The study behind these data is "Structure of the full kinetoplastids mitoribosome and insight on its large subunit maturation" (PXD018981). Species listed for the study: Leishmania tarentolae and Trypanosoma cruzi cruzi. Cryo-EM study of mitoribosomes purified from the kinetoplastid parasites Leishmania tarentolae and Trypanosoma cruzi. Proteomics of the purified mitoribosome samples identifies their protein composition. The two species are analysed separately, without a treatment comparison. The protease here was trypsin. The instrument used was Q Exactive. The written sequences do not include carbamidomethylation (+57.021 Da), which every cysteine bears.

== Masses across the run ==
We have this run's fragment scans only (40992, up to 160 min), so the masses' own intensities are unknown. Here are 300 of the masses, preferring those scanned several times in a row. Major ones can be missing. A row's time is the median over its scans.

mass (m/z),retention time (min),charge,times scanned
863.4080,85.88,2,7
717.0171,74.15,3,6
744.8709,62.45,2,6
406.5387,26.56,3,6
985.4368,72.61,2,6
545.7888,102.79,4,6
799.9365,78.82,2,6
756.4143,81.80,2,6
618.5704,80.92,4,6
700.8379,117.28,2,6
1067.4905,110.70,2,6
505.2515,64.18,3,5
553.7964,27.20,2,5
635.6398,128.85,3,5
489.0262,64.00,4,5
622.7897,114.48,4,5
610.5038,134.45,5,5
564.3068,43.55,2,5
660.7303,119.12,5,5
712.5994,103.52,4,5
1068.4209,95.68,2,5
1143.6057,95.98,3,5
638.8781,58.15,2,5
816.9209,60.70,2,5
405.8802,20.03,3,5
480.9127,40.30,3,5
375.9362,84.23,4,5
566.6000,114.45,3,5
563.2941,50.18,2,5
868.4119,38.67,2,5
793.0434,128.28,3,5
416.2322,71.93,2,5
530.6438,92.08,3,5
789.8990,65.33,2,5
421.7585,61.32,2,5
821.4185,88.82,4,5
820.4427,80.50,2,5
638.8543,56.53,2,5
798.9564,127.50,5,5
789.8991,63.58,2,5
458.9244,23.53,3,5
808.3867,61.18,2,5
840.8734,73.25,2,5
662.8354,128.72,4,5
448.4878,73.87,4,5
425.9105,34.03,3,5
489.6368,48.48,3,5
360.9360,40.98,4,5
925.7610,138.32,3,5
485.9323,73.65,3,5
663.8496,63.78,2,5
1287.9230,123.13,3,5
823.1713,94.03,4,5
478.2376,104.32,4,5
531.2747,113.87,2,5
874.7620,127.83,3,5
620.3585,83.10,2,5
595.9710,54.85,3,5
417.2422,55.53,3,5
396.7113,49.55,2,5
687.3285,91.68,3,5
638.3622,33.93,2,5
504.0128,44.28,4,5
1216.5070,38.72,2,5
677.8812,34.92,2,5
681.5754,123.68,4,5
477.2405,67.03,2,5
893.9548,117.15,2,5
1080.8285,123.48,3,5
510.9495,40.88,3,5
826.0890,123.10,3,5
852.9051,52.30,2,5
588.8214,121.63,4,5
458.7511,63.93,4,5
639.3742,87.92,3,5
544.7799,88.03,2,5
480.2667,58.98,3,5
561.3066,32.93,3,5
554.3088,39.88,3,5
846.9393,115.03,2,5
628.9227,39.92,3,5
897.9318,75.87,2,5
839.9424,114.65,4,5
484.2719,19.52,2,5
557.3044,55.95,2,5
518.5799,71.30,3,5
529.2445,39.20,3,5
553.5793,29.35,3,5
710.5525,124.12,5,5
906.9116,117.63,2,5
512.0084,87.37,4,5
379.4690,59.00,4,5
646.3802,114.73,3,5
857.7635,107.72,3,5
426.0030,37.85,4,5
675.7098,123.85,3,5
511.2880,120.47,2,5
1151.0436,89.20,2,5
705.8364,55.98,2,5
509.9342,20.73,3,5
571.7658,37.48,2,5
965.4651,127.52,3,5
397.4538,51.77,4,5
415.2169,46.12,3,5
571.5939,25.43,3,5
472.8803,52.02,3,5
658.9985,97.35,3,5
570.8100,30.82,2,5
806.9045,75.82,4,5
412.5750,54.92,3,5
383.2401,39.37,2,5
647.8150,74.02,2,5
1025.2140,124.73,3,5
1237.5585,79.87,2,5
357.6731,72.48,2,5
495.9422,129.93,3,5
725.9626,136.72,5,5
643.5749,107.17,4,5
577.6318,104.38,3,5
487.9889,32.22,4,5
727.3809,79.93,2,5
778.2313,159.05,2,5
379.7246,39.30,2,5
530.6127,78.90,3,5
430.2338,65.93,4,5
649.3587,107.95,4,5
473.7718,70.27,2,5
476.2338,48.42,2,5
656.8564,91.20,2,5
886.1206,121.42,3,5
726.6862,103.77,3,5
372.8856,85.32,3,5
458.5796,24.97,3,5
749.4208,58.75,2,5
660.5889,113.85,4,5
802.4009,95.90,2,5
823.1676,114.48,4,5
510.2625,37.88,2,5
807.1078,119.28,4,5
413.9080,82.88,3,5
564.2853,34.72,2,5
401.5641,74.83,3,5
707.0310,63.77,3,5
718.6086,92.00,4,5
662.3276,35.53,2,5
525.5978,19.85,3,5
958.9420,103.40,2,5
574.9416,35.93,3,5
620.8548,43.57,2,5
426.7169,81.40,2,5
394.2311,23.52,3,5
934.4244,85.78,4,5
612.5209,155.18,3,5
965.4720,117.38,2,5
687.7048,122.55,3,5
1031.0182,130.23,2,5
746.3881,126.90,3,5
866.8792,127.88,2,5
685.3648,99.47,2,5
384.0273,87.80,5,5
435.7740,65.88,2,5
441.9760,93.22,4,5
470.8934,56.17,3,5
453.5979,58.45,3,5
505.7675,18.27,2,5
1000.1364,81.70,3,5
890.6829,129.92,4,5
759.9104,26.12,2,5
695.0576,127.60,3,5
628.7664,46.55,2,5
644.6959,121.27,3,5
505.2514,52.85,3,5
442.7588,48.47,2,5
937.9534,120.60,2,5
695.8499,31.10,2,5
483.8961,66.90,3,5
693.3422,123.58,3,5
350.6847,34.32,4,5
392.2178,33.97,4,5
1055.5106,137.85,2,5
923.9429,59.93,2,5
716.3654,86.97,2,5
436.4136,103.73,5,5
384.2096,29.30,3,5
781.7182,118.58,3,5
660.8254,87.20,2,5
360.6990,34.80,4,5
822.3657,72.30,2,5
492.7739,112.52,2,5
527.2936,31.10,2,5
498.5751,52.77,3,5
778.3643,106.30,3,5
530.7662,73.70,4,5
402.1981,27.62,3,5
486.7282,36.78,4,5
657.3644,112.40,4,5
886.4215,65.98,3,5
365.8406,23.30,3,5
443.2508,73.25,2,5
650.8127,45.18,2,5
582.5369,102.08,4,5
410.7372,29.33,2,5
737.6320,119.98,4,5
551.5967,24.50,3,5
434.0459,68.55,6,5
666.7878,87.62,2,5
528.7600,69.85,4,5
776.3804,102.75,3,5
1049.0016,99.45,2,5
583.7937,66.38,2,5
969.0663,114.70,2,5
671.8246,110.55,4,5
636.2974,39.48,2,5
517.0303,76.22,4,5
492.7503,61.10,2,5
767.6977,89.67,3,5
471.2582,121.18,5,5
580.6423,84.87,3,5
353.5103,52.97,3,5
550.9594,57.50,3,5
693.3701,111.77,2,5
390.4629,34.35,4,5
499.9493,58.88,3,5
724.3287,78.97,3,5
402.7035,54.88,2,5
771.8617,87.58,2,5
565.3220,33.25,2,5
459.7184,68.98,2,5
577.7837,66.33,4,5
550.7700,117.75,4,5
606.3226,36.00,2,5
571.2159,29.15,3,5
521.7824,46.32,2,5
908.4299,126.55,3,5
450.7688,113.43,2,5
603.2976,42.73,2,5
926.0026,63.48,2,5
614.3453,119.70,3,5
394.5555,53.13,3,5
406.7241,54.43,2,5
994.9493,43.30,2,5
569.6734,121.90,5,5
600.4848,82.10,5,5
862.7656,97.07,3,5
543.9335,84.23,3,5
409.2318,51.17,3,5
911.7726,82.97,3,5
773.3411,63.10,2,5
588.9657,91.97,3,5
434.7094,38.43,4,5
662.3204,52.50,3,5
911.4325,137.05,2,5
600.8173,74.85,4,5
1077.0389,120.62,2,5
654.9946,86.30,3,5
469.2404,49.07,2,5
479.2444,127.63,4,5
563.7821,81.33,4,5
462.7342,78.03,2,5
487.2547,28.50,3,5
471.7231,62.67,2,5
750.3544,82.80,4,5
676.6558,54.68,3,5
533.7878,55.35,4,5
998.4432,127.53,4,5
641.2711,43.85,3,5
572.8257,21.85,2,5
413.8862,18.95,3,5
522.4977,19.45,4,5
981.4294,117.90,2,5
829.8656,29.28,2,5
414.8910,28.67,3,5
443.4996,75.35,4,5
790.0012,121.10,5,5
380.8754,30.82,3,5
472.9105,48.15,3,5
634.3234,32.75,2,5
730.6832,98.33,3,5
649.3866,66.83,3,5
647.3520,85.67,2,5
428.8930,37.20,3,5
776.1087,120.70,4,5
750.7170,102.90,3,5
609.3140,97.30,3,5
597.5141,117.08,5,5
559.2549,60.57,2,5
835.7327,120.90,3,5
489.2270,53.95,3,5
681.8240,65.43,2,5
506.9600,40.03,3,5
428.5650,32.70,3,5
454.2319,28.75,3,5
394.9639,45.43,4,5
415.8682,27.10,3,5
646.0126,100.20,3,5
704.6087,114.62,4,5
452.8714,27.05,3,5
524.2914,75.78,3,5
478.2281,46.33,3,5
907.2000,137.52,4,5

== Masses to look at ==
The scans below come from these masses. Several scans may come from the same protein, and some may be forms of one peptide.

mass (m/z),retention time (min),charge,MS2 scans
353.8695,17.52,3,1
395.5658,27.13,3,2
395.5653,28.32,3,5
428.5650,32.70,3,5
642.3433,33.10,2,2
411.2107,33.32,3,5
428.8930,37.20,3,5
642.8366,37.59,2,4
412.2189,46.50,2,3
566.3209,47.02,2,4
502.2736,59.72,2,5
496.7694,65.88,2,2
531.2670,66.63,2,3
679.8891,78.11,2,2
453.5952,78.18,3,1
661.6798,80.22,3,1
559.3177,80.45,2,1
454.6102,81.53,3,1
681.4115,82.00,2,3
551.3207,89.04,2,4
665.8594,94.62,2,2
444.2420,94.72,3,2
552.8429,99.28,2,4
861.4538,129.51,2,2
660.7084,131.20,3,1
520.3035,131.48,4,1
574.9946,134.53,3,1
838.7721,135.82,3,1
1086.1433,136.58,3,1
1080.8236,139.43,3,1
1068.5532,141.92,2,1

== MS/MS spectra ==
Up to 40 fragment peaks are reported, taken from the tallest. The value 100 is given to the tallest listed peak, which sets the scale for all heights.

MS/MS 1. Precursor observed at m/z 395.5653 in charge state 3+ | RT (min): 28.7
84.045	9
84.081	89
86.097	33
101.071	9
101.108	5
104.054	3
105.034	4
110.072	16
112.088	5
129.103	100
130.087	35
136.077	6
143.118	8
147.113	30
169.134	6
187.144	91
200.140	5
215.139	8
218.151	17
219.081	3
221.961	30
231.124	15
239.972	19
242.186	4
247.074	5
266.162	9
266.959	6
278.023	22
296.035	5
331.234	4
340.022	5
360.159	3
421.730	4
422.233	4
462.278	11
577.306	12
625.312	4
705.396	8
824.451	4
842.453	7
Best match: TLKHKDMLAK
Confidence: very strong
Source protein: Uncharacterized protein (LtaPh_3032500, A0A640KPI4)
Assigned peaks: 147.113 (y1 +K) | 218.151 (y2 +A) | 331.234 (y3 +L) | 462.278 (y4 +M) | 577.306 (y5 +D) | 705.396 (y6 +K) | 842.453 (y7 +H) | 421.730 (y7++) | 215.139 (b2 +TL) | 129.103 (y1-H2O) | 130.087 (y1-NH3) | 200.140 (y2-H2O) | 824.451 (y7-H2O) | 187.144 (a2) | 219.081 (internal-DM-CO) | 242.186 (internal-LK) | 247.074 (internal-DM) | 266.162 (internal-KH) | 360.159 (internal-DML) | 84.081 (Imm-K-NH3) | 86.097 (Imm-L/I) | 101.108 (Imm-K) | 104.054 (Imm-M) | 110.072 (Imm-H)

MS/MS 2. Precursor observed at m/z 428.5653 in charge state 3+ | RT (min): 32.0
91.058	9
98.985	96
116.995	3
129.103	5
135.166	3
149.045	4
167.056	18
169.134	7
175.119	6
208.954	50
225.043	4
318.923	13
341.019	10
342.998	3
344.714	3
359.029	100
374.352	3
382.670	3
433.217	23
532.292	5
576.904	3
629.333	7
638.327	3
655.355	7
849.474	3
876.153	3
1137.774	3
Best match: KNNIANPVSNGR
Confidence: strong
Source protein: Uncharacterized protein (LtaPh_3032500, A0A640KPI4)
Assigned peaks: 175.119 (y1 +R) | 433.217 (y4 +SNG) | 532.292 (y5 +V) | 629.333 (y6 +P) | 655.355 (b6) | 638.327 (b6-NH3)

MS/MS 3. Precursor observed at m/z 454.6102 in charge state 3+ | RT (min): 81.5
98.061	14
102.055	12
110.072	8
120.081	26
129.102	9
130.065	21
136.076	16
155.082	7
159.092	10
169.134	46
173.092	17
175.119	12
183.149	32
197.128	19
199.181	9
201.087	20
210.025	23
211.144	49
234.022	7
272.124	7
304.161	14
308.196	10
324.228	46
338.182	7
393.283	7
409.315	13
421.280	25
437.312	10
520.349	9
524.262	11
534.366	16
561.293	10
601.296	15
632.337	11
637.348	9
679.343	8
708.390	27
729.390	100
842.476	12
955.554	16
Best match: VPPLLIPAEREK
Confidence: very strong
Source protein: Uncharacterized protein (LtaPh_3032500, A0A640KPI4)
Assigned peaks: 561.293 (y4) | 632.337 (y5 +A) | 729.390 (y6 +P) | 842.476 (y7 +I) | 955.554 (y8 +L) | 197.128 (b2 +VP) | 520.349 (b5 +PLL) | 129.102 (y1-H2O) | 169.134 (a2) | 308.196 (internal-PPL) | 324.228 (internal-PLL) | 421.280 (internal-PPLL) | 437.312 (internal-PLLI) | 534.366 (internal-PPLLI) | 102.055 (Imm-E)

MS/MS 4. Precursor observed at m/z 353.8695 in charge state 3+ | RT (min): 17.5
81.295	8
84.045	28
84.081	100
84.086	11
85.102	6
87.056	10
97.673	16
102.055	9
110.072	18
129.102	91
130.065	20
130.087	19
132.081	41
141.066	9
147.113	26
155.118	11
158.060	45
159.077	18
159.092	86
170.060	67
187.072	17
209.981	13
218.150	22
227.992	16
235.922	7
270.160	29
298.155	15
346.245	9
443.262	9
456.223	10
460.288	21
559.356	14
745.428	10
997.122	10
Best match: WKGEVNKAK
Confidence: very strong
Source protein: Uncharacterized protein (LtaPh_3032500, A0A640KPI4)
Assigned peaks: 147.113 (y1 +K) | 218.150 (y2 +A) | 346.245 (y3 +K) | 460.288 (y4 +N) | 559.356 (y5 +V) | 745.428 (y7 +GE) | 129.102 (y1-H2O) | 130.087 (y1-NH3) | 443.262 (y4-NH3) | 298.155 (b2-NH3) | 84.045 (Imm-E-H2O) | 84.081 (Imm-K-NH3) | 87.056 (Imm-N) | 102.055 (Imm-E) | 159.092 (Imm-W)

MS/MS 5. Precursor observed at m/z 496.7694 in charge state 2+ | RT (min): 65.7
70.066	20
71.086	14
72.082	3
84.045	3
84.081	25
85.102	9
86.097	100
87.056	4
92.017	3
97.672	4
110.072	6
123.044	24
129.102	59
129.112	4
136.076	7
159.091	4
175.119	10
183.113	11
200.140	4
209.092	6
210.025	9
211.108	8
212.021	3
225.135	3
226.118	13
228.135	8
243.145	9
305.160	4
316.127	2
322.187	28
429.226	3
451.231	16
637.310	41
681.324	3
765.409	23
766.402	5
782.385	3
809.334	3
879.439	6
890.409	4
Best match: LNKWEFR
Confidence: very strong
Source protein: Uncharacterized protein (LtaPh_3032500, A0A640KPI4)
Assigned peaks: 175.119 (y1 +R) | 322.187 (y2 +F) | 451.231 (y3 +E) | 637.310 (y4 +W) | 765.409 (y5 +K) | 228.135 (b2 +LN) | 305.160 (y2-NH3) | 211.108 (b2-NH3) | 200.140 (a2) | 243.145 (internal-NK) | 316.127 (internal-WE) | 429.226 (internal-NKW) | 84.045 (Imm-E-H2O) | 84.081 (Imm-K-NH3) | 86.097 (Imm-L/I) | 87.056 (Imm-N) | 129.112 (Imm-R) | 159.091 (Imm-W)

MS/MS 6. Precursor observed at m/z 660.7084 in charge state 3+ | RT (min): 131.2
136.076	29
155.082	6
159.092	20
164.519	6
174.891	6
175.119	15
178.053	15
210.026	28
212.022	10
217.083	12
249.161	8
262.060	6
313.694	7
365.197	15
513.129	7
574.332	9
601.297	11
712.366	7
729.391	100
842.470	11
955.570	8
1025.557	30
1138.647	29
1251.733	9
Against scan 3, this peptide measures about 618.29 Da heavier. Shared peaks include scan 3's y6, y7 and y8. Shifted by that mass: scan 3's b5 to 1138.647 (b9 here).
Best match: WEFRVPPLLIPAEREK
Confidence: weak
Source protein: Uncharacterized protein (LtaPh_3032500, A0A640KPI4), if the peptide is right
Assigned peaks: 729.391 (y6) | 365.197 (y6++) | 842.470 (y7 +I) | 955.570 (y8 +L) | 1025.557 (b8) | 1138.647 (b9 +L) | 1251.733 (b10 +I) | 712.366 (y6-NH3) | 601.297 (b4-H2O) | 159.092 (Imm-W)

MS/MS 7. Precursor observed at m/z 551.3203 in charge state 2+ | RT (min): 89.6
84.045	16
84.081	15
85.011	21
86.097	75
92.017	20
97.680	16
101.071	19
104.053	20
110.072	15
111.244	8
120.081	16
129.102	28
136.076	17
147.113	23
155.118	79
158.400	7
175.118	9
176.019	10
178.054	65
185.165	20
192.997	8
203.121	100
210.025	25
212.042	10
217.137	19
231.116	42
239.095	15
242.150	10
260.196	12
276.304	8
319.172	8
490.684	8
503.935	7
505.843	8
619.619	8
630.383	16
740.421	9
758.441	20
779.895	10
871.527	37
Best match: VMLQQEILK
Confidence: very strong
Source protein: Uncharacterized protein (LtaPh_3032500, A0A640KPI4)
Assigned peaks: 147.113 (y1 +K) | 260.196 (y2 +L) | 630.383 (y5 +QEI) | 758.441 (y6 +Q) | 871.527 (y7 +L) | 231.116 (b2 +VM) | 129.102 (y1-H2O) | 203.121 (a2) | 242.150 (internal-LQ) | 84.045 (Imm-E-H2O) | 84.081 (Imm-K-NH3) | 86.097 (Imm-L/I) | 101.071 (Imm-Q) | 104.053 (Imm-M)

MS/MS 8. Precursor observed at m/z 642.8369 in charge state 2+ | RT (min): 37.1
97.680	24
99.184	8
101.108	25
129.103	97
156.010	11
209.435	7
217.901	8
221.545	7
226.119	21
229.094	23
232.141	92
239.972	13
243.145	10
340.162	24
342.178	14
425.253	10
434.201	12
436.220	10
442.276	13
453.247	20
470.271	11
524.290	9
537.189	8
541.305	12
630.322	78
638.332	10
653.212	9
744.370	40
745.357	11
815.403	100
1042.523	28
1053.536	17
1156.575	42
Best match: KNNIANPVSN[Deamidated]GR
Confidence: very strong
Source protein: Uncharacterized protein (LtaPh_3032500, A0A640KPI4)
Assigned peaks: 232.141 (y2 +GR) | 434.201 (y4 +SN[Deamidated]) | 630.322 (y6 +PV) | 744.370 (y7 +N) | 815.403 (y8 +A) | 1042.523 (y10 +NI) | 1156.575 (y11 +N) | 243.145 (b2 +KN) | 470.271 (b4 +NI) | 1053.536 (b10) | 226.119 (b2-NH3) | 340.162 (b3-NH3) | 453.247 (b4-NH3) | 638.332 (b6-NH3) | 101.108 (a1) | 442.276 (a4) | 229.094 (internal-NN) | 342.178 (internal-NNI)

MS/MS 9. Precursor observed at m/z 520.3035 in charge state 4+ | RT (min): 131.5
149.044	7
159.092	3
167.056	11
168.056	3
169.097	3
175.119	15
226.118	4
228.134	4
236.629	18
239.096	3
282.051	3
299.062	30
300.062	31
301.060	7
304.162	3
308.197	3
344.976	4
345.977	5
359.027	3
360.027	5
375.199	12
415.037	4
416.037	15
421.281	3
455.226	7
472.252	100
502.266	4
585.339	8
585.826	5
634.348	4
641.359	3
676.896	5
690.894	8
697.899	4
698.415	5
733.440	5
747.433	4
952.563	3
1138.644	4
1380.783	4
Best match: LNKWEFRVPPLLIPAER
Confidence: very strong
Source protein: Uncharacterized protein (LtaPh_3032500, A0A640KPI4)
Assigned peaks: 175.119 (y1 +R) | 304.162 (y2 +E) | 375.199 (y3 +A) | 472.252 (y4 +P) | 236.629 (y4++) | 585.339 (y5 +I) | 698.415 (y6 +L) | 228.134 (b2 +LN) | 585.826 (b9++) | 634.348 (b10++ +P) | 1380.783 (b11 +L) | 690.894 (b11++) | 747.433 (b12++ +L) | 455.226 (y4-NH3) | 169.097 (internal-PA) | 308.197 (internal-PPL) | 421.281 (internal-PPLL) | 159.092 (Imm-W)

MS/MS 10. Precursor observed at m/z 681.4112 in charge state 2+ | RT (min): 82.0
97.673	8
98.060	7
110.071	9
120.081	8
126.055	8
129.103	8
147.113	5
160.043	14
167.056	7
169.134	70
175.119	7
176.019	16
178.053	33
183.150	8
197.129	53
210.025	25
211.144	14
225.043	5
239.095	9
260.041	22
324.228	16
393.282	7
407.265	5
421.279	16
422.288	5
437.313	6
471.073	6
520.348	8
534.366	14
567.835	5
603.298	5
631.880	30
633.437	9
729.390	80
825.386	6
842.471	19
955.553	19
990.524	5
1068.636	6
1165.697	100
The same neutral mass as scan 3, at another charge and at about the same time. Recurring here: that scan's b2, b5, y6, y7 and y8.
Best match: VPPLLIPAEREK
Confidence: very strong
Source protein: Uncharacterized protein (LtaPh_3032500, A0A640KPI4)
Assigned peaks: 147.113 (y1 +K) | 729.390 (y6) | 842.471 (y7 +I) | 955.553 (y8 +L) | 1068.636 (y9 +L) | 1165.697 (y10 +P) | 631.880 (y11++ +P) | 197.129 (b2 +VP) | 407.265 (b4 +PL) | 520.348 (b5 +L) | 633.437 (b6 +I) | 129.103 (y1-H2O) | 169.134 (a2) | 183.150 (internal-PL-CO) | 211.144 (internal-PL) | 324.228 (internal-PLL) | 421.279 (internal-PPLL) | 437.313 (internal-PLLI) | 534.366 (internal-PPLLI)

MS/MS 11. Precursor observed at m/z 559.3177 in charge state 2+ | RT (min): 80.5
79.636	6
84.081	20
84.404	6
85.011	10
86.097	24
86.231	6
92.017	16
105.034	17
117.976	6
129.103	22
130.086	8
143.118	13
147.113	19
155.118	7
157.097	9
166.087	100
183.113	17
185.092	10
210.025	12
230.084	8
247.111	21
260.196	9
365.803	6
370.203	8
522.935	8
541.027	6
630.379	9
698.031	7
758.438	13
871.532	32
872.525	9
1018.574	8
Compared with scan 7, this peptide measures about 15.99 Da heavier. Shared peaks include scan 7's y1, y2, y5, y6 and y7. Shifted by that mass: that scan's b2 to 247.111.
Best match: VM[Oxidation]LQQEILK
Confidence: very strong
Source protein: Uncharacterized protein (LtaPh_3032500, A0A640KPI4)
Assigned peaks: 147.113 (y1 +K) | 260.196 (y2 +L) | 630.379 (y5 +QEI) | 758.438 (y6 +Q) | 871.532 (y7 +L) | 1018.574 (y8 +M[Oxidation]) | 247.111 (b2 +VM[Oxidation]) | 129.103 (y1-H2O) | 130.086 (y1-NH3) | 183.113 (b2-CH4SO) | 84.081 (Imm-K-NH3) | 86.097 (Imm-L/I)

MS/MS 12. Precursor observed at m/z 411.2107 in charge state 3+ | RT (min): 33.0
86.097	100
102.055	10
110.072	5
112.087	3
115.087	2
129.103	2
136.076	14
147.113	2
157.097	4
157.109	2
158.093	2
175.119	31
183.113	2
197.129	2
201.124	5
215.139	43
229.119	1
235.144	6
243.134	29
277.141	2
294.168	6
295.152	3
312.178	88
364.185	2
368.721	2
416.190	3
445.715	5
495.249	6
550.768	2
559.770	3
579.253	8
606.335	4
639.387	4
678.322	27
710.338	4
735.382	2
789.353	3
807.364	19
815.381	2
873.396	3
Best match: LEVYGSRDHR
Confidence: very strong
Source protein: Uncharacterized protein (LtaPh_3032500, A0A640KPI4)
Assigned peaks: 175.119 (y1 +R) | 312.178 (y2 +H) | 364.185 (y6++) | 445.715 (y7++ +Y) | 495.249 (y8++ +V) | 559.770 (y9++ +E) | 243.134 (b2 +LE) | 157.109 (y1-H2O) | 158.093 (y1-NH3) | 294.168 (y2-H2O) | 295.152 (y2-NH3) | 710.338 (y6-NH3) | 873.396 (y7-NH3) | 550.768 (y9-H2O++) | 215.139 (a2) | 201.124 (internal-EV-CO) | 229.119 (internal-EV) | 416.190 (internal-GSRD) | 86.097 (Imm-L/I) | 102.055 (Imm-E) | 110.072 (Imm-H) | 112.087 (Imm-R-NH3) | 136.076 (Imm-Y)

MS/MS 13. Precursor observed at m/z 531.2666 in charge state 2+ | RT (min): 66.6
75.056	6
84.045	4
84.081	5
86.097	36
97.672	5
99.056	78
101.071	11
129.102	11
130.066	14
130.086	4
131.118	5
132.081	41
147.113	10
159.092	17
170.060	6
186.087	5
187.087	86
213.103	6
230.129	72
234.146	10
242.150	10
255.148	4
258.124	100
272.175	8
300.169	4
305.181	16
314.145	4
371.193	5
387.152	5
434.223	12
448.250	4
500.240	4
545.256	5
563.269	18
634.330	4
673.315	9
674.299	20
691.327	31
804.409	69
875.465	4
Best match: AWLQEEASK
Confidence: very strong
Source protein: Uncharacterized protein (LtaPh_3032500, A0A640KPI4)
Assigned peaks: 147.113 (y1 +K) | 234.146 (y2 +S) | 305.181 (y3 +A) | 434.223 (y4 +E) | 563.269 (y5 +E) | 691.327 (y6 +Q) | 804.409 (y7 +L) | 258.124 (b2 +AW) | 129.102 (y1-H2O) | 130.086 (y1-NH3) | 545.256 (y5-H2O) | 673.315 (y6-H2O) | 674.299 (y6-NH3) | 230.129 (a2) | 242.150 (internal-LQ) | 272.175 (internal-WL-CO) | 300.169 (internal-WL) | 371.193 (internal-LQE) | 387.152 (internal-QEE) | 500.240 (internal-LQEE) | 84.045 (Imm-E-H2O) | 84.081 (Imm-K-NH3) | 86.097 (Imm-L/I) | 101.071 (Imm-Q) | 159.092 (Imm-W)

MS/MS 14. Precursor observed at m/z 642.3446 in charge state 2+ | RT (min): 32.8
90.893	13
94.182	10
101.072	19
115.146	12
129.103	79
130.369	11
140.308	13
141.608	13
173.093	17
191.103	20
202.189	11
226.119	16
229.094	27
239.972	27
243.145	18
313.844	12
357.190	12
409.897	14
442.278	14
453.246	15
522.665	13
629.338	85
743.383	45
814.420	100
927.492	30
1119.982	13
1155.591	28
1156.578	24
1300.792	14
Relative to scan 8, the neutral mass is about 0.98 Da lighter. The peaks in common include that scan's b2. Moved by the same mass: scan 8's y6 to 629.338, y7 to 743.383, y8 to 814.420, y11 to 1155.591.
Best match: KNNIANPVSNGR
Confidence: very strong
Source protein: Uncharacterized protein (LtaPh_3032500, A0A640KPI4)
Assigned peaks: 629.338 (y6) | 743.383 (y7 +N) | 814.420 (y8 +A) | 1155.591 (y11 +NNI) | 243.145 (b2 +KN) | 357.190 (b3 +N) | 226.119 (b2-NH3) | 453.246 (b4-NH3) | 229.094 (internal-NN)

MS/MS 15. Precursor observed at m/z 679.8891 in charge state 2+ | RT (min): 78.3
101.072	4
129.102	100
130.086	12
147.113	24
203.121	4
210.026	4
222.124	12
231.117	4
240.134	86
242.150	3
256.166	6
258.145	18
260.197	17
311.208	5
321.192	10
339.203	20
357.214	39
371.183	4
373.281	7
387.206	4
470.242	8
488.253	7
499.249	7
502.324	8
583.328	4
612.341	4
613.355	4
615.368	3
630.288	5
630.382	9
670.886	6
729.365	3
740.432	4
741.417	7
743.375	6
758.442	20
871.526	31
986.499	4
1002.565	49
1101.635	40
Compared with scan 7, this peptide measures about 257.14 Da heavier. Recurring here: scan 7's y1, y2, y5, y6 and y7. Moved by the same mass: scan 7's b2 to 488.253 (b4 here).
Best match: EKVMLQQEILK
Confidence: very strong
Source protein: Uncharacterized protein (LtaPh_3032500, A0A640KPI4)
Assigned peaks: 147.113 (y1 +K) | 260.197 (y2 +L) | 373.281 (y3 +I) | 502.324 (y4 +E) | 630.382 (y5 +Q) | 758.442 (y6 +Q) | 871.526 (y7 +L) | 1002.565 (y8 +M) | 1101.635 (y9 +V) | 615.368 (y10++ +K) | 258.145 (b2 +EK) | 357.214 (b3 +V) | 488.253 (b4 +M) | 986.499 (b8) | 129.102 (y1-H2O) | 130.086 (y1-NH3) | 613.355 (y5-NH3) | 740.432 (y6-H2O) | 741.417 (y6-NH3) | 240.134 (b2-H2O) | 339.203 (b3-H2O) | 470.242 (b4-H2O) | 583.328 (b5-H2O) | 670.886 (prec-H2O++) | 203.121 (internal-VM-CO) | 231.117 (internal-VM) | 242.150 (internal-LQ) | 499.249 (internal-LQQE) | 101.072 (Imm-Q)

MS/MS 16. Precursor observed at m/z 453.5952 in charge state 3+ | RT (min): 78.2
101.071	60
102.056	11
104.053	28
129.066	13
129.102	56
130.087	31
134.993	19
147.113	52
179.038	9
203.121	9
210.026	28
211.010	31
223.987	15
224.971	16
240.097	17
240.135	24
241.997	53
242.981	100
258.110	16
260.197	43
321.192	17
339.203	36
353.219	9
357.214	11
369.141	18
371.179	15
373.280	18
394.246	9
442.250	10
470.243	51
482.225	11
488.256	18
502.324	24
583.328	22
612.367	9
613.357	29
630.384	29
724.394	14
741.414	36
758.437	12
Same neutral mass as scan 15, in a different charge state and at about the same time. Shared peaks include scan 15's b3, b4, y1, y2, y3, y4, y5 and y6.
Best match: EKVMLQQEILK
Confidence: very strong
Source protein: Uncharacterized protein (LtaPh_3032500, A0A640KPI4)
Assigned peaks: 147.113 (y1 +K) | 260.197 (y2 +L) | 373.280 (y3 +I) | 502.324 (y4 +E) | 630.384 (y5 +Q) | 758.437 (y6 +Q) | 357.214 (b3 +EKV) | 488.256 (b4 +M) | 129.102 (y1-H2O) | 130.087 (y1-NH3) | 612.367 (y5-H2O) | 613.357 (y5-NH3) | 741.414 (y6-NH3) | 240.135 (b2-H2O) | 339.203 (b3-H2O) | 470.243 (b4-H2O) | 583.328 (b5-H2O) | 102.056 (a1) | 240.097 (internal-QE-H2O) | 258.110 (internal-QE) | 101.071 (Imm-Q) | 104.053 (Imm-M)

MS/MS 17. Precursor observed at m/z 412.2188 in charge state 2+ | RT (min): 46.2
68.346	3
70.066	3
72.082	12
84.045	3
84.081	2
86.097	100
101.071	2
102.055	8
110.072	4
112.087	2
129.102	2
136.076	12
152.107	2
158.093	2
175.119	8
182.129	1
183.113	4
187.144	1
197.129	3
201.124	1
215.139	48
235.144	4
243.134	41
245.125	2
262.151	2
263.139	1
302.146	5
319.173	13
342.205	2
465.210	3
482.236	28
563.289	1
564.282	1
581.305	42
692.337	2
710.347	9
Best match: LEVYGSR
Confidence: very strong
Source protein: Uncharacterized protein (LtaPh_3032500, A0A640KPI4)
Assigned peaks: 175.119 (y1 +R) | 262.151 (y2 +S) | 319.173 (y3 +G) | 482.236 (y4 +Y) | 581.305 (y5 +V) | 710.347 (y6 +E) | 243.134 (b2 +LE) | 342.205 (b3 +V) | 158.093 (y1-NH3) | 245.125 (y2-NH3) | 302.146 (y3-NH3) | 465.210 (y4-NH3) | 563.289 (y5-H2O) | 564.282 (y5-NH3) | 692.337 (y6-H2O) | 215.139 (a2) | 235.144 (internal-VY-CO) | 263.139 (internal-VY) | 72.082 (Imm-V) | 84.045 (Imm-E-H2O) | 86.097 (Imm-L/I) | 102.055 (Imm-E) | 112.087 (Imm-R-NH3) | 136.076 (Imm-Y)

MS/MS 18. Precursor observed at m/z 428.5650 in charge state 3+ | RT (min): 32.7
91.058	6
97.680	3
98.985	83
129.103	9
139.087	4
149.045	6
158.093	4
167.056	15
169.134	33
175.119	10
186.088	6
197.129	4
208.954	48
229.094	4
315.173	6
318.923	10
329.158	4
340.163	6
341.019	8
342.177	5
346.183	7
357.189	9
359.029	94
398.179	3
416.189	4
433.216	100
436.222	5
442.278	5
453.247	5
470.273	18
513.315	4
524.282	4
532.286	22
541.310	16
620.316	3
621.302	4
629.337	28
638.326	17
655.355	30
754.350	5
The same precursor as scan 2. The peaks in common include scan 2's b6, y1, y4, y5 and y6.
Best match: KNNIANPVSNGR
Confidence: very strong
Source protein: Uncharacterized protein (LtaPh_3032500, A0A640KPI4)
Assigned peaks: 175.119 (y1 +R) | 346.183 (y3 +NG) | 433.216 (y4 +S) | 532.286 (y5 +V) | 629.337 (y6 +P) | 315.173 (y6++) | 357.189 (b3 +KNN) | 470.273 (b4 +I) | 541.310 (b5 +A) | 655.355 (b6 +N) | 158.093 (y1-NH3) | 329.158 (y3-NH3) | 416.189 (y4-NH3) | 340.163 (b3-NH3) | 453.247 (b4-NH3) | 524.282 (b5-NH3) | 638.326 (b6-NH3) | 442.278 (a4) | 513.315 (a5) | 169.134 (internal-PV-CO) | 186.088 (internal-AN) | 197.129 (internal-PV) | 229.094 (internal-NN) | 342.177 (internal-NNI)

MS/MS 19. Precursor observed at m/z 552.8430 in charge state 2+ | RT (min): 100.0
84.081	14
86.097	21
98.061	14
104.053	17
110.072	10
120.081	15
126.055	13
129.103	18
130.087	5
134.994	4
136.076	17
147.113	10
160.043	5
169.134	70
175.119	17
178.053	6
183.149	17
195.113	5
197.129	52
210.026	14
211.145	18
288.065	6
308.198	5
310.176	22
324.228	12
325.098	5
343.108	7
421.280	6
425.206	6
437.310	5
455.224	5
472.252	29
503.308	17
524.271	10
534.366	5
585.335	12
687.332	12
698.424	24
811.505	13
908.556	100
Relative to scan 10, the neutral mass is about 257.14 Da lighter. The peaks in common include scan 10's b2. Moved by the same mass: that scan's y6 to 472.252 (y4 here), y7 to 585.335 (y5 here), y8 to 698.424 (y6 here), y9 to 811.505 (y7 here), y10 to 908.556 (y8 here).
Best match: VPPLLIPAER
Confidence: very strong
Source protein: Uncharacterized protein (LtaPh_3032500, A0A640KPI4)
Assigned peaks: 175.119 (y1 +R) | 472.252 (y4 +PAE) | 585.335 (y5 +I) | 698.424 (y6 +L) | 811.505 (y7 +L) | 908.556 (y8 +P) | 503.308 (y9++ +P) | 197.129 (b2 +VP) | 455.224 (y4-NH3) | 169.134 (a2) | 183.149 (internal-PL-CO) | 195.113 (internal-PP) | 211.145 (internal-PL) | 308.198 (internal-PPL) | 324.228 (internal-PLL) | 421.280 (internal-PPLL) | 437.310 (internal-PLLI) | 534.366 (internal-PPLLI) | 86.097 (Imm-L/I)

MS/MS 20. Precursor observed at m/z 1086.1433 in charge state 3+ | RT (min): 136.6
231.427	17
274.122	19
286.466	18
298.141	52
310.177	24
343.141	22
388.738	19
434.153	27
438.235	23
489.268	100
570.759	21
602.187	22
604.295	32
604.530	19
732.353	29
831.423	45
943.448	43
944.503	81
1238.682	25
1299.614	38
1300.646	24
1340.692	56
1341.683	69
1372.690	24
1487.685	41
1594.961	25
Best match: LCCIYGM[Oxidation]GMQGTFDEAFSN[Deamidated]IIVQDPSTGK
Confidence: weak
Next best: LCCIYGM[Oxidation]GMQ[Deamidated]GTFDEAFSNIIVQDPSTGK (very weak); LCCIYGMGM[Oxidation]QGTFDEAFSNIIVQDPSTGK with an M+1 precursor (very weak); LCCIYGM[Oxidation]GMQGTFDEAFSNIIVQDPSTGK with an M+1 precursor (very weak)
Source protein: Uncharacterized protein (LtaPh_3032500, A0A640KPI4)
Assigned peaks (top candidate): 489.268 (y5) | 604.295 (y6 +D) | 732.353 (y7 +Q) | 831.423 (y8 +V) | 944.503 (y9 +I) | 274.122 (b2 +LC) | 434.153 (b3 +C)

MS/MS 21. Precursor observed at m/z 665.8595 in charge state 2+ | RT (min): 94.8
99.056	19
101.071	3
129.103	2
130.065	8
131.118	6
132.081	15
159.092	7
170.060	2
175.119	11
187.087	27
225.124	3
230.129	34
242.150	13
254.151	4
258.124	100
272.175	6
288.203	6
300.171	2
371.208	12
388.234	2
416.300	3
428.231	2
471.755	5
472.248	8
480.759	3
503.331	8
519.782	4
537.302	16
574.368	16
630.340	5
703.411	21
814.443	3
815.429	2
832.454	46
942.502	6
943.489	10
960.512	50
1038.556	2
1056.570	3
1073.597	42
Relative to scan 13, the neutral mass is about 269.19 Da heavier. Recurring here: scan 13's b2. Moved by the same mass: scan 13's y1 to 416.300 (y3 here), y2 to 503.331 (y4 here), y3 to 574.368 (y5 here), y4 to 703.411 (y6 here), y5 to 832.454 (y7 here).
Best match: AWLQEEASKLR
Confidence: very strong
Source protein: Uncharacterized protein (LtaPh_3032500, A0A640KPI4)
Assigned peaks: 175.119 (y1 +R) | 288.203 (y2 +L) | 416.300 (y3 +K) | 503.331 (y4 +S) | 574.368 (y5 +A) | 703.411 (y6 +E) | 832.454 (y7 +E) | 960.512 (y8 +Q) | 480.759 (y8++) | 1073.597 (y9 +L) | 537.302 (y9++) | 630.340 (y10++ +W) | 258.124 (b2 +AW) | 371.208 (b3 +L) | 814.443 (y7-H2O) | 815.429 (y7-NH3) | 942.502 (y8-H2O) | 943.489 (y8-NH3) | 471.755 (y8-H2O++) | 472.248 (y8-NH3++) | 1056.570 (y9-NH3) | 230.129 (a2) | 242.150 (internal-LQ) | 272.175 (internal-WL-CO) | 300.171 (internal-WL) | 428.231 (internal-WLQ) | 101.071 (Imm-Q) | 159.092 (Imm-W)

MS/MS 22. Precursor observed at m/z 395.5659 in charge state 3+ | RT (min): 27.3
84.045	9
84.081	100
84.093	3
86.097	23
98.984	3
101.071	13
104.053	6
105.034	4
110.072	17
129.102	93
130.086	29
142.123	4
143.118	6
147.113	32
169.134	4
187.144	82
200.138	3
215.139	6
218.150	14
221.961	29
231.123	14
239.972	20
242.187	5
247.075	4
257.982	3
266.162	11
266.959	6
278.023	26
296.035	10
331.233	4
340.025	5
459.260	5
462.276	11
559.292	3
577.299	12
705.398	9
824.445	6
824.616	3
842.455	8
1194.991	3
The same precursor as scan 1. Recurring here: that scan's b2, y1, y2, y3, y4, y5, y6 and y7.
Best match: TLKHKDMLAK
Confidence: very strong
Source protein: Uncharacterized protein (LtaPh_3032500, A0A640KPI4)
Assigned peaks: 147.113 (y1 +K) | 218.150 (y2 +A) | 331.233 (y3 +L) | 462.276 (y4 +M) | 577.299 (y5 +D) | 705.398 (y6 +K) | 842.455 (y7 +H) | 215.139 (b2 +TL) | 129.102 (y1-H2O) | 130.086 (y1-NH3) | 200.138 (y2-H2O) | 559.292 (y5-H2O) | 824.445 (y7-H2O) | 187.144 (a2) | 242.187 (internal-LK) | 247.075 (internal-DM) | 266.162 (internal-KH) | 84.081 (Imm-K-NH3) | 86.097 (Imm-L/I) | 104.053 (Imm-M) | 110.072 (Imm-H)

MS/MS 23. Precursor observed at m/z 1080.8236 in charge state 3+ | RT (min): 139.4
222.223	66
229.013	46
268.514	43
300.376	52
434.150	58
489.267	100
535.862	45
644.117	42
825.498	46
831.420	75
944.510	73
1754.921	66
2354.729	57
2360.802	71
Best match: LCCIYGMGMQGTFDEAFSNIIVQDPSTGK with an M+1 precursor
Confidence: weak
Source protein: Uncharacterized protein (LtaPh_3032500, A0A640KPI4), if the peptide is right
Assigned peaks: 489.267 (y5) | 831.420 (y8 +VQD) | 944.510 (y9 +I) | 434.150 (b3 +LCC)

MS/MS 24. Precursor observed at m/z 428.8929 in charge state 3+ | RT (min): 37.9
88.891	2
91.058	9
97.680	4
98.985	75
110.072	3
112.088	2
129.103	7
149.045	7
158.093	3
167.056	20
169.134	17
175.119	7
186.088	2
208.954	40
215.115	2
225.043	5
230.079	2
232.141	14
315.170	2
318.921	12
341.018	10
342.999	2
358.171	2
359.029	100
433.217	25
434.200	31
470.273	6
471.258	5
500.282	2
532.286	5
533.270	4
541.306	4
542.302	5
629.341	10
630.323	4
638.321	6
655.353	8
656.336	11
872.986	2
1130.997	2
Against scan 2, this peptide measures about 0.98 Da heavier. The peaks in common include scan 2's y1, y4, y5 and y6. Shifted by that mass: scan 2's b6 to 656.336.
Best match: KN[Deamidated]NIANPVSNGR
Confidence: weak
Next best: KNN[Deamidated]IANPVSNGR (weak); KNNIANPVSN[Deamidated]GR (very weak)
Positional isomers that this scan does not fully resolve.
Source protein: Uncharacterized protein (LtaPh_3032500, A0A640KPI4)
Assigned peaks (top candidate): 175.119 (y1 +R) | 232.141 (y2 +G) | 433.217 (y4 +SN) | 532.286 (y5 +V) | 629.341 (y6 +P) | 315.170 (y6++) | 358.171 (b3 +KN[Deamidated]N) | 471.258 (b4 +I) | 542.302 (b5 +A) | 656.336 (b6 +N) | 158.093 (y1-NH3) | 215.115 (y2-NH3) | 638.321 (b6-H2O) | 112.088 (Imm-R-NH3)

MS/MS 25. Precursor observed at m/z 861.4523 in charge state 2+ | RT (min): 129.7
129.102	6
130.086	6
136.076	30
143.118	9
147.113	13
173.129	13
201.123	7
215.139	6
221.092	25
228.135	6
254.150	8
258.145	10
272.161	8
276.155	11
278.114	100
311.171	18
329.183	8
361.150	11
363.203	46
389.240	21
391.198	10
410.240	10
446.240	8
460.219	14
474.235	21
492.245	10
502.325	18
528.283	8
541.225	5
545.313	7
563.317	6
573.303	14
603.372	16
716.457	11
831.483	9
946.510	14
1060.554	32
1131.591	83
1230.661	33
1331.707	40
Best match: YGGLTVANDDLTLLEK
Confidence: very strong
Source protein: Uncharacterized protein (LtaPh_3032500, A0A640KPI4)
Assigned peaks: 147.113 (y1 +K) | 276.155 (y2 +E) | 389.240 (y3 +L) | 502.325 (y4 +L) | 603.372 (y5 +T) | 716.457 (y6 +L) | 831.483 (y7 +D) | 946.510 (y8 +D) | 1060.554 (y9 +N) | 1131.591 (y10 +A) | 1230.661 (y11 +V) | 1331.707 (y12 +T) | 221.092 (b2 +YG) | 278.114 (b3 +G) | 391.198 (b4 +L) | 492.245 (b5 +T) | 129.102 (y1-H2O) | 130.086 (y1-NH3) | 258.145 (y2-H2O) | 474.235 (b5-H2O) | 573.303 (b6-H2O) | 363.203 (a4) | 173.129 (internal-TV-CO) | 201.123 (internal-TV) | 215.139 (internal-LT) | 228.135 (internal-GGL) | 254.150 (internal-GLT-H2O) | 272.161 (internal-GLT) | 329.183 (internal-GGLT) | 136.076 (Imm-Y)

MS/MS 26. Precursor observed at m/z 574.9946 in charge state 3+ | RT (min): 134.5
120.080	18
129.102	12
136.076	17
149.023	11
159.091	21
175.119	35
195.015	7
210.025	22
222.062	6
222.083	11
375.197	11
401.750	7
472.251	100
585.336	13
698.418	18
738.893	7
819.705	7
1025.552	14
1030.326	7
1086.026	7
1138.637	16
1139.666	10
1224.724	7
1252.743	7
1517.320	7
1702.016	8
Relative to scan 9, the neutral mass is about 355.22 Da lighter. Recurring here: scan 9's y1, y3, y4, y5 and y6. Moved by the same mass: that scan's b11 to 1025.552 (b8 here).
Best match: WEFRVPPLLIPAER
Confidence: strong
Source protein: Uncharacterized protein (LtaPh_3032500, A0A640KPI4)
Assigned peaks: 175.119 (y1 +R) | 375.197 (y3 +AE) | 472.251 (y4 +P) | 585.336 (y5 +I) | 698.418 (y6 +L) | 1025.552 (b8) | 1138.637 (b9 +L) | 120.080 (Imm-F) | 159.091 (Imm-W)

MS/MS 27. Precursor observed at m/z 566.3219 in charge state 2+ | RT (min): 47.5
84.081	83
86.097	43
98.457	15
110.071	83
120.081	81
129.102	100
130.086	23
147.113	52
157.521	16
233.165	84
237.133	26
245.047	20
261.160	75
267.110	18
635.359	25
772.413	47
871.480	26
Best match: FLVHCLSKK
Confidence: very strong
Source protein: Uncharacterized protein (LtaPh_3032500, A0A640KPI4)
Assigned peaks: 147.113 (y1 +K) | 635.359 (y5) | 772.413 (y6 +H) | 871.480 (y7 +V) | 261.160 (b2 +FL) | 129.102 (y1-H2O) | 130.086 (y1-NH3) | 233.165 (a2) | 237.133 (internal-VH) | 84.081 (Imm-K-NH3) | 86.097 (Imm-L/I) | 110.071 (Imm-H) | 120.081 (Imm-F)

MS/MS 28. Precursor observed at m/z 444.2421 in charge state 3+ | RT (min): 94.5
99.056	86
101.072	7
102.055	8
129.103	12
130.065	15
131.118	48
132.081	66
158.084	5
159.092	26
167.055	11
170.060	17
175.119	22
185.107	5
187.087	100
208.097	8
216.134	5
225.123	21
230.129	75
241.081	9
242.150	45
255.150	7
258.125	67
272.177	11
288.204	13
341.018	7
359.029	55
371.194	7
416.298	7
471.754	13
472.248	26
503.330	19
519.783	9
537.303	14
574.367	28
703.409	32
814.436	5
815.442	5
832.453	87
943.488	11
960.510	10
The same neutral mass as scan 21, at another charge and at about the same time. Recurring here: that scan's y2, y3, y4, y5, y6, y7, y8 and y9++.
Best match: AWLQEEASKLR
Confidence: very strong
Source protein: Uncharacterized protein (LtaPh_3032500, A0A640KPI4)
Assigned peaks: 175.119 (y1 +R) | 288.204 (y2 +L) | 416.298 (y3 +K) | 503.330 (y4 +S) | 574.367 (y5 +A) | 703.409 (y6 +E) | 832.453 (y7 +E) | 960.510 (y8 +Q) | 537.303 (y9++ +L) | 258.125 (b2 +AW) | 814.436 (y7-H2O) | 943.488 (y8-NH3) | 471.754 (y8-H2O++) | 472.248 (y8-NH3++) | 230.129 (a2) | 216.134 (internal-SK) | 242.150 (internal-LQ) | 371.194 (internal-LQE) | 101.072 (Imm-Q) | 102.055 (Imm-E) | 159.092 (Imm-W) | 815.442 (y7-H2O isotope)

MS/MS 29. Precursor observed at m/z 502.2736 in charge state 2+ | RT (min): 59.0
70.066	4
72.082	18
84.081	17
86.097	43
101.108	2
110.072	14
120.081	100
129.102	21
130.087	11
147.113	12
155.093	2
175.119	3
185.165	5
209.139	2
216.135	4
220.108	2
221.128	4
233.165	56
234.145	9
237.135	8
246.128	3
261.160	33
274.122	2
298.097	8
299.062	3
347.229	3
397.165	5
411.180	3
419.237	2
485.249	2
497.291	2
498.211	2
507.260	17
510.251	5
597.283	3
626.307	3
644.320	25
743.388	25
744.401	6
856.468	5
Compared with scan 27, the neutral mass is about 128.10 Da lighter. Shared peaks include scan 27's b2 and y1. Shifted by that mass: scan 27's y5 to 507.260 (y4 here), y6 to 644.320 (y5 here), y7 to 743.388 (y6 here).
Best match: FLVHCLSK
Confidence: very strong
Source protein: Uncharacterized protein (LtaPh_3032500, A0A640KPI4)
Assigned peaks: 147.113 (y1 +K) | 234.145 (y2 +S) | 347.229 (y3 +L) | 507.260 (y4 +C) | 644.320 (y5 +H) | 743.388 (y6 +V) | 856.468 (y7 +L) | 261.160 (b2 +FL) | 497.291 (b4 +VH) | 129.102 (y1-H2O) | 130.087 (y1-NH3) | 216.135 (y2-H2O) | 626.307 (y5-H2O) | 233.165 (a2) | 209.139 (internal-VH-CO) | 237.135 (internal-VH) | 246.128 (internal-CL-CO) | 274.122 (internal-CL) | 298.097 (internal-HC) | 397.165 (internal-VHC) | 411.180 (internal-HCL) | 498.211 (internal-HCLS) | 510.251 (internal-LVHC) | 72.082 (Imm-V) | 84.081 (Imm-K-NH3) | 86.097 (Imm-L/I) | 101.108 (Imm-K) | 110.072 (Imm-H) | 120.081 (Imm-F)

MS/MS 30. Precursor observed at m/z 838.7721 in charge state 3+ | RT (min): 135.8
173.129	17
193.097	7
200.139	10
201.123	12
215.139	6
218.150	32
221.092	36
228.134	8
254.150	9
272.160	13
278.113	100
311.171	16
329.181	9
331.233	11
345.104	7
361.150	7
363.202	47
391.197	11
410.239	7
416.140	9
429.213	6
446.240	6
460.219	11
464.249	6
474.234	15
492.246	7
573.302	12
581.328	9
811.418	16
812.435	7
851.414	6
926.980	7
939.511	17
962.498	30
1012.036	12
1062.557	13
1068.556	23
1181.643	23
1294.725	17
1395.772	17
Compared with scan 25, this peptide measures about 792.40 Da heavier. Shared peaks include scan 25's b2, b3, b4 and b5. Shifted by that mass: that scan's y1 to 939.511 (y8 here), y2 to 1068.556 (y9 here), y3 to 1181.643 (y10 here), y4 to 1294.725 (y11 here), y5 to 1395.772 (y12 here).
Best match: YGGLTVANDDLTLLEKTESYIAK
Confidence: very strong
Source protein: Uncharacterized protein (LtaPh_3032500, A0A640KPI4)
Assigned peaks: 218.150 (y2 +AK) | 331.233 (y3 +I) | 581.328 (y5 +SY) | 811.418 (y7 +TE) | 939.511 (y8 +K) | 1068.556 (y9 +E) | 1181.643 (y10 +L) | 1294.725 (y11 +L) | 1395.772 (y12 +T) | 926.980 (y16++) | 962.498 (y17++ +A) | 1012.036 (y18++ +V) | 1062.557 (y19++ +T) | 221.092 (b2 +YG) | 278.113 (b3 +G) | 391.197 (b4 +L) | 492.246 (b5 +T) | 200.139 (y2-H2O) | 201.123 (y2-NH3) | 474.234 (b5-H2O) | 573.302 (b6-H2O) | 193.097 (a2) | 363.202 (a4) | 464.249 (a5) | 215.139 (internal-LT) | 228.134 (internal-GGL) | 254.150 (internal-GLT-H2O) | 272.160 (internal-GLT) | 329.181 (internal-GGLT) | 345.104 (internal-NDD) | 416.140 (internal-ANDD)

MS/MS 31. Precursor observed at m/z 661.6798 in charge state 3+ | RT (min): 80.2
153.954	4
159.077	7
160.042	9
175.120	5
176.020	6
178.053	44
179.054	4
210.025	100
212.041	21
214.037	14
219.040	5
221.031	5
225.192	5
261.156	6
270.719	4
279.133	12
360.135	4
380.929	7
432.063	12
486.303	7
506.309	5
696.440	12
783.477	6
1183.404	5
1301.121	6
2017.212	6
Best match: SASGEERAAAAAGASPIPITR
Confidence: strong
Source protein: Pentacotripeptide-repeat region of PRORP domain-containing protein (LtaPh_2811000, A0A640KKC2)
Assigned peaks: 175.120 (y1 +R) | 486.303 (y4 +PIT) | 696.440 (y6 +PI) | 783.477 (y7 +S) | 159.077 (b2 +SA)

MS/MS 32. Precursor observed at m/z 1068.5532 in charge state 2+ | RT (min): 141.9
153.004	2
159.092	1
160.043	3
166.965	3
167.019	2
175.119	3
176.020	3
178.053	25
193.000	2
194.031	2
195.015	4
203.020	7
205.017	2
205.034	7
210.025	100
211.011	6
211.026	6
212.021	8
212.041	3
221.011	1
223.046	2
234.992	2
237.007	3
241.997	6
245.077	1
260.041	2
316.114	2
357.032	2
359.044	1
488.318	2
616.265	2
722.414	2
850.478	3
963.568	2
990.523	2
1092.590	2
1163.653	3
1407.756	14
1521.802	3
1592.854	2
Best match: ISVDEANPFAELQAYILSR
Confidence: strong
Source protein: Uncharacterized protein (LtaPh_3032500, A0A640KPI4)
Assigned peaks: 175.119 (y1 +R) | 488.318 (y4 +ILS) | 722.414 (y6 +AY) | 850.478 (y7 +Q) | 963.568 (y8 +L) | 1092.590 (y9 +E) | 1163.653 (y10 +A) | 1407.756 (y12 +PF) | 1521.802 (y13 +N) | 1592.854 (y14 +A)

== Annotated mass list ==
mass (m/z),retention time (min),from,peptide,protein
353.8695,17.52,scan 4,WKGEVNKAK,Uncharacterized protein (A0A640KPI4)
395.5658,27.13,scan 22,TLKHKDMLAK,Uncharacterized protein (A0A640KPI4)
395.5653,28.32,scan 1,TLKHKDMLAK,Uncharacterized protein (A0A640KPI4)
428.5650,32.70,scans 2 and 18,KNNIANPVSNGR,Uncharacterized protein (A0A640KPI4)
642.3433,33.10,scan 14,KNNIANPVSNGR,Uncharacterized protein (A0A640KPI4)
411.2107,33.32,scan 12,LEVYGSRDHR,Uncharacterized protein (A0A640KPI4)
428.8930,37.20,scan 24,KN[Deamidated]NIANPVSNGR (site uncertain),Uncharacterized protein (A0A640KPI4)
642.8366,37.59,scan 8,KNNIANPVSN[Deamidated]GR,Uncharacterized protein (A0A640KPI4)
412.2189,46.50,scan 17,LEVYGSR,Uncharacterized protein (A0A640KPI4)
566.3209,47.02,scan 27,FLVHCLSKK,Uncharacterized protein (A0A640KPI4)
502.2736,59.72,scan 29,FLVHCLSK,Uncharacterized protein (A0A640KPI4)
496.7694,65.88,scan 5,LNKWEFR,Uncharacterized protein (A0A640KPI4)
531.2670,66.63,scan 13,AWLQEEASK,Uncharacterized protein (A0A640KPI4)
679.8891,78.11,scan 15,EKVMLQQEILK,Uncharacterized protein (A0A640KPI4)
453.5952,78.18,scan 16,EKVMLQQEILK,Uncharacterized protein (A0A640KPI4)
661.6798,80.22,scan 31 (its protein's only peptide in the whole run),SASGEERAAAAAGASPIPITR,Pentacotripeptide-repeat region of PRORP domain-containing protein (A0A640KKC2) (rests on one peptide)
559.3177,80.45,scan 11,VM[Oxidation]LQQEILK,Uncharacterized protein (A0A640KPI4)
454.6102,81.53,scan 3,VPPLLIPAEREK,Uncharacterized protein (A0A640KPI4)
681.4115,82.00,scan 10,VPPLLIPAEREK,Uncharacterized protein (A0A640KPI4)
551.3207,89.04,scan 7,VMLQQEILK,Uncharacterized protein (A0A640KPI4)
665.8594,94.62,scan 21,AWLQEEASKLR,Uncharacterized protein (A0A640KPI4)
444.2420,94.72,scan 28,AWLQEEASKLR,Uncharacterized protein (A0A640KPI4)
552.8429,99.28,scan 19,VPPLLIPAER,Uncharacterized protein (A0A640KPI4)
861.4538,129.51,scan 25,YGGLTVANDDLTLLEK,Uncharacterized protein (A0A640KPI4)
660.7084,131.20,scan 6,WEFRVPPLLIPAEREK (uncertain),"Uncharacterized protein (A0A640KPI4), if the peptide is right"
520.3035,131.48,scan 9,LNKWEFRVPPLLIPAER,Uncharacterized protein (A0A640KPI4)
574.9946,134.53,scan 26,WEFRVPPLLIPAER,Uncharacterized protein (A0A640KPI4)
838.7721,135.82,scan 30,YGGLTVANDDLTLLEKTESYIAK,Uncharacterized protein (A0A640KPI4)
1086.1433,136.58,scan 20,LCCIYGM[Oxidation]GMQGTFDEAFSN[Deamidated]IIVQDPSTGK (modification uncertain),Uncharacterized protein (A0A640KPI4)
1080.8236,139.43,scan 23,LCCIYGMGMQGTFDEAFSNIIVQDPSTGK with an M+1 precursor (uncertain),"Uncharacterized protein (A0A640KPI4), if the peptide is right"
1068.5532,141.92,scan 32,ISVDEANPFAELQAYILSR,Uncharacterized protein (A0A640KPI4)

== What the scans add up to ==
- Scans 1, 2, 3, 4, 5, 7, 8, 9, 10, 11, 12, 13, 14, 15, 16, 17, 18, 19, 20, 21, 22, 24, 25, 26, 27, 28, 29, 30 and 32: 20 peptides of Uncharacterized protein (LtaPh_3032500, A0A640KPI4). These scans cover residues 149-181, 184-211, 248-267, 276-285, 290-337 and 363-382 of its 533 residues. Scans 6 and 23 may belong here too.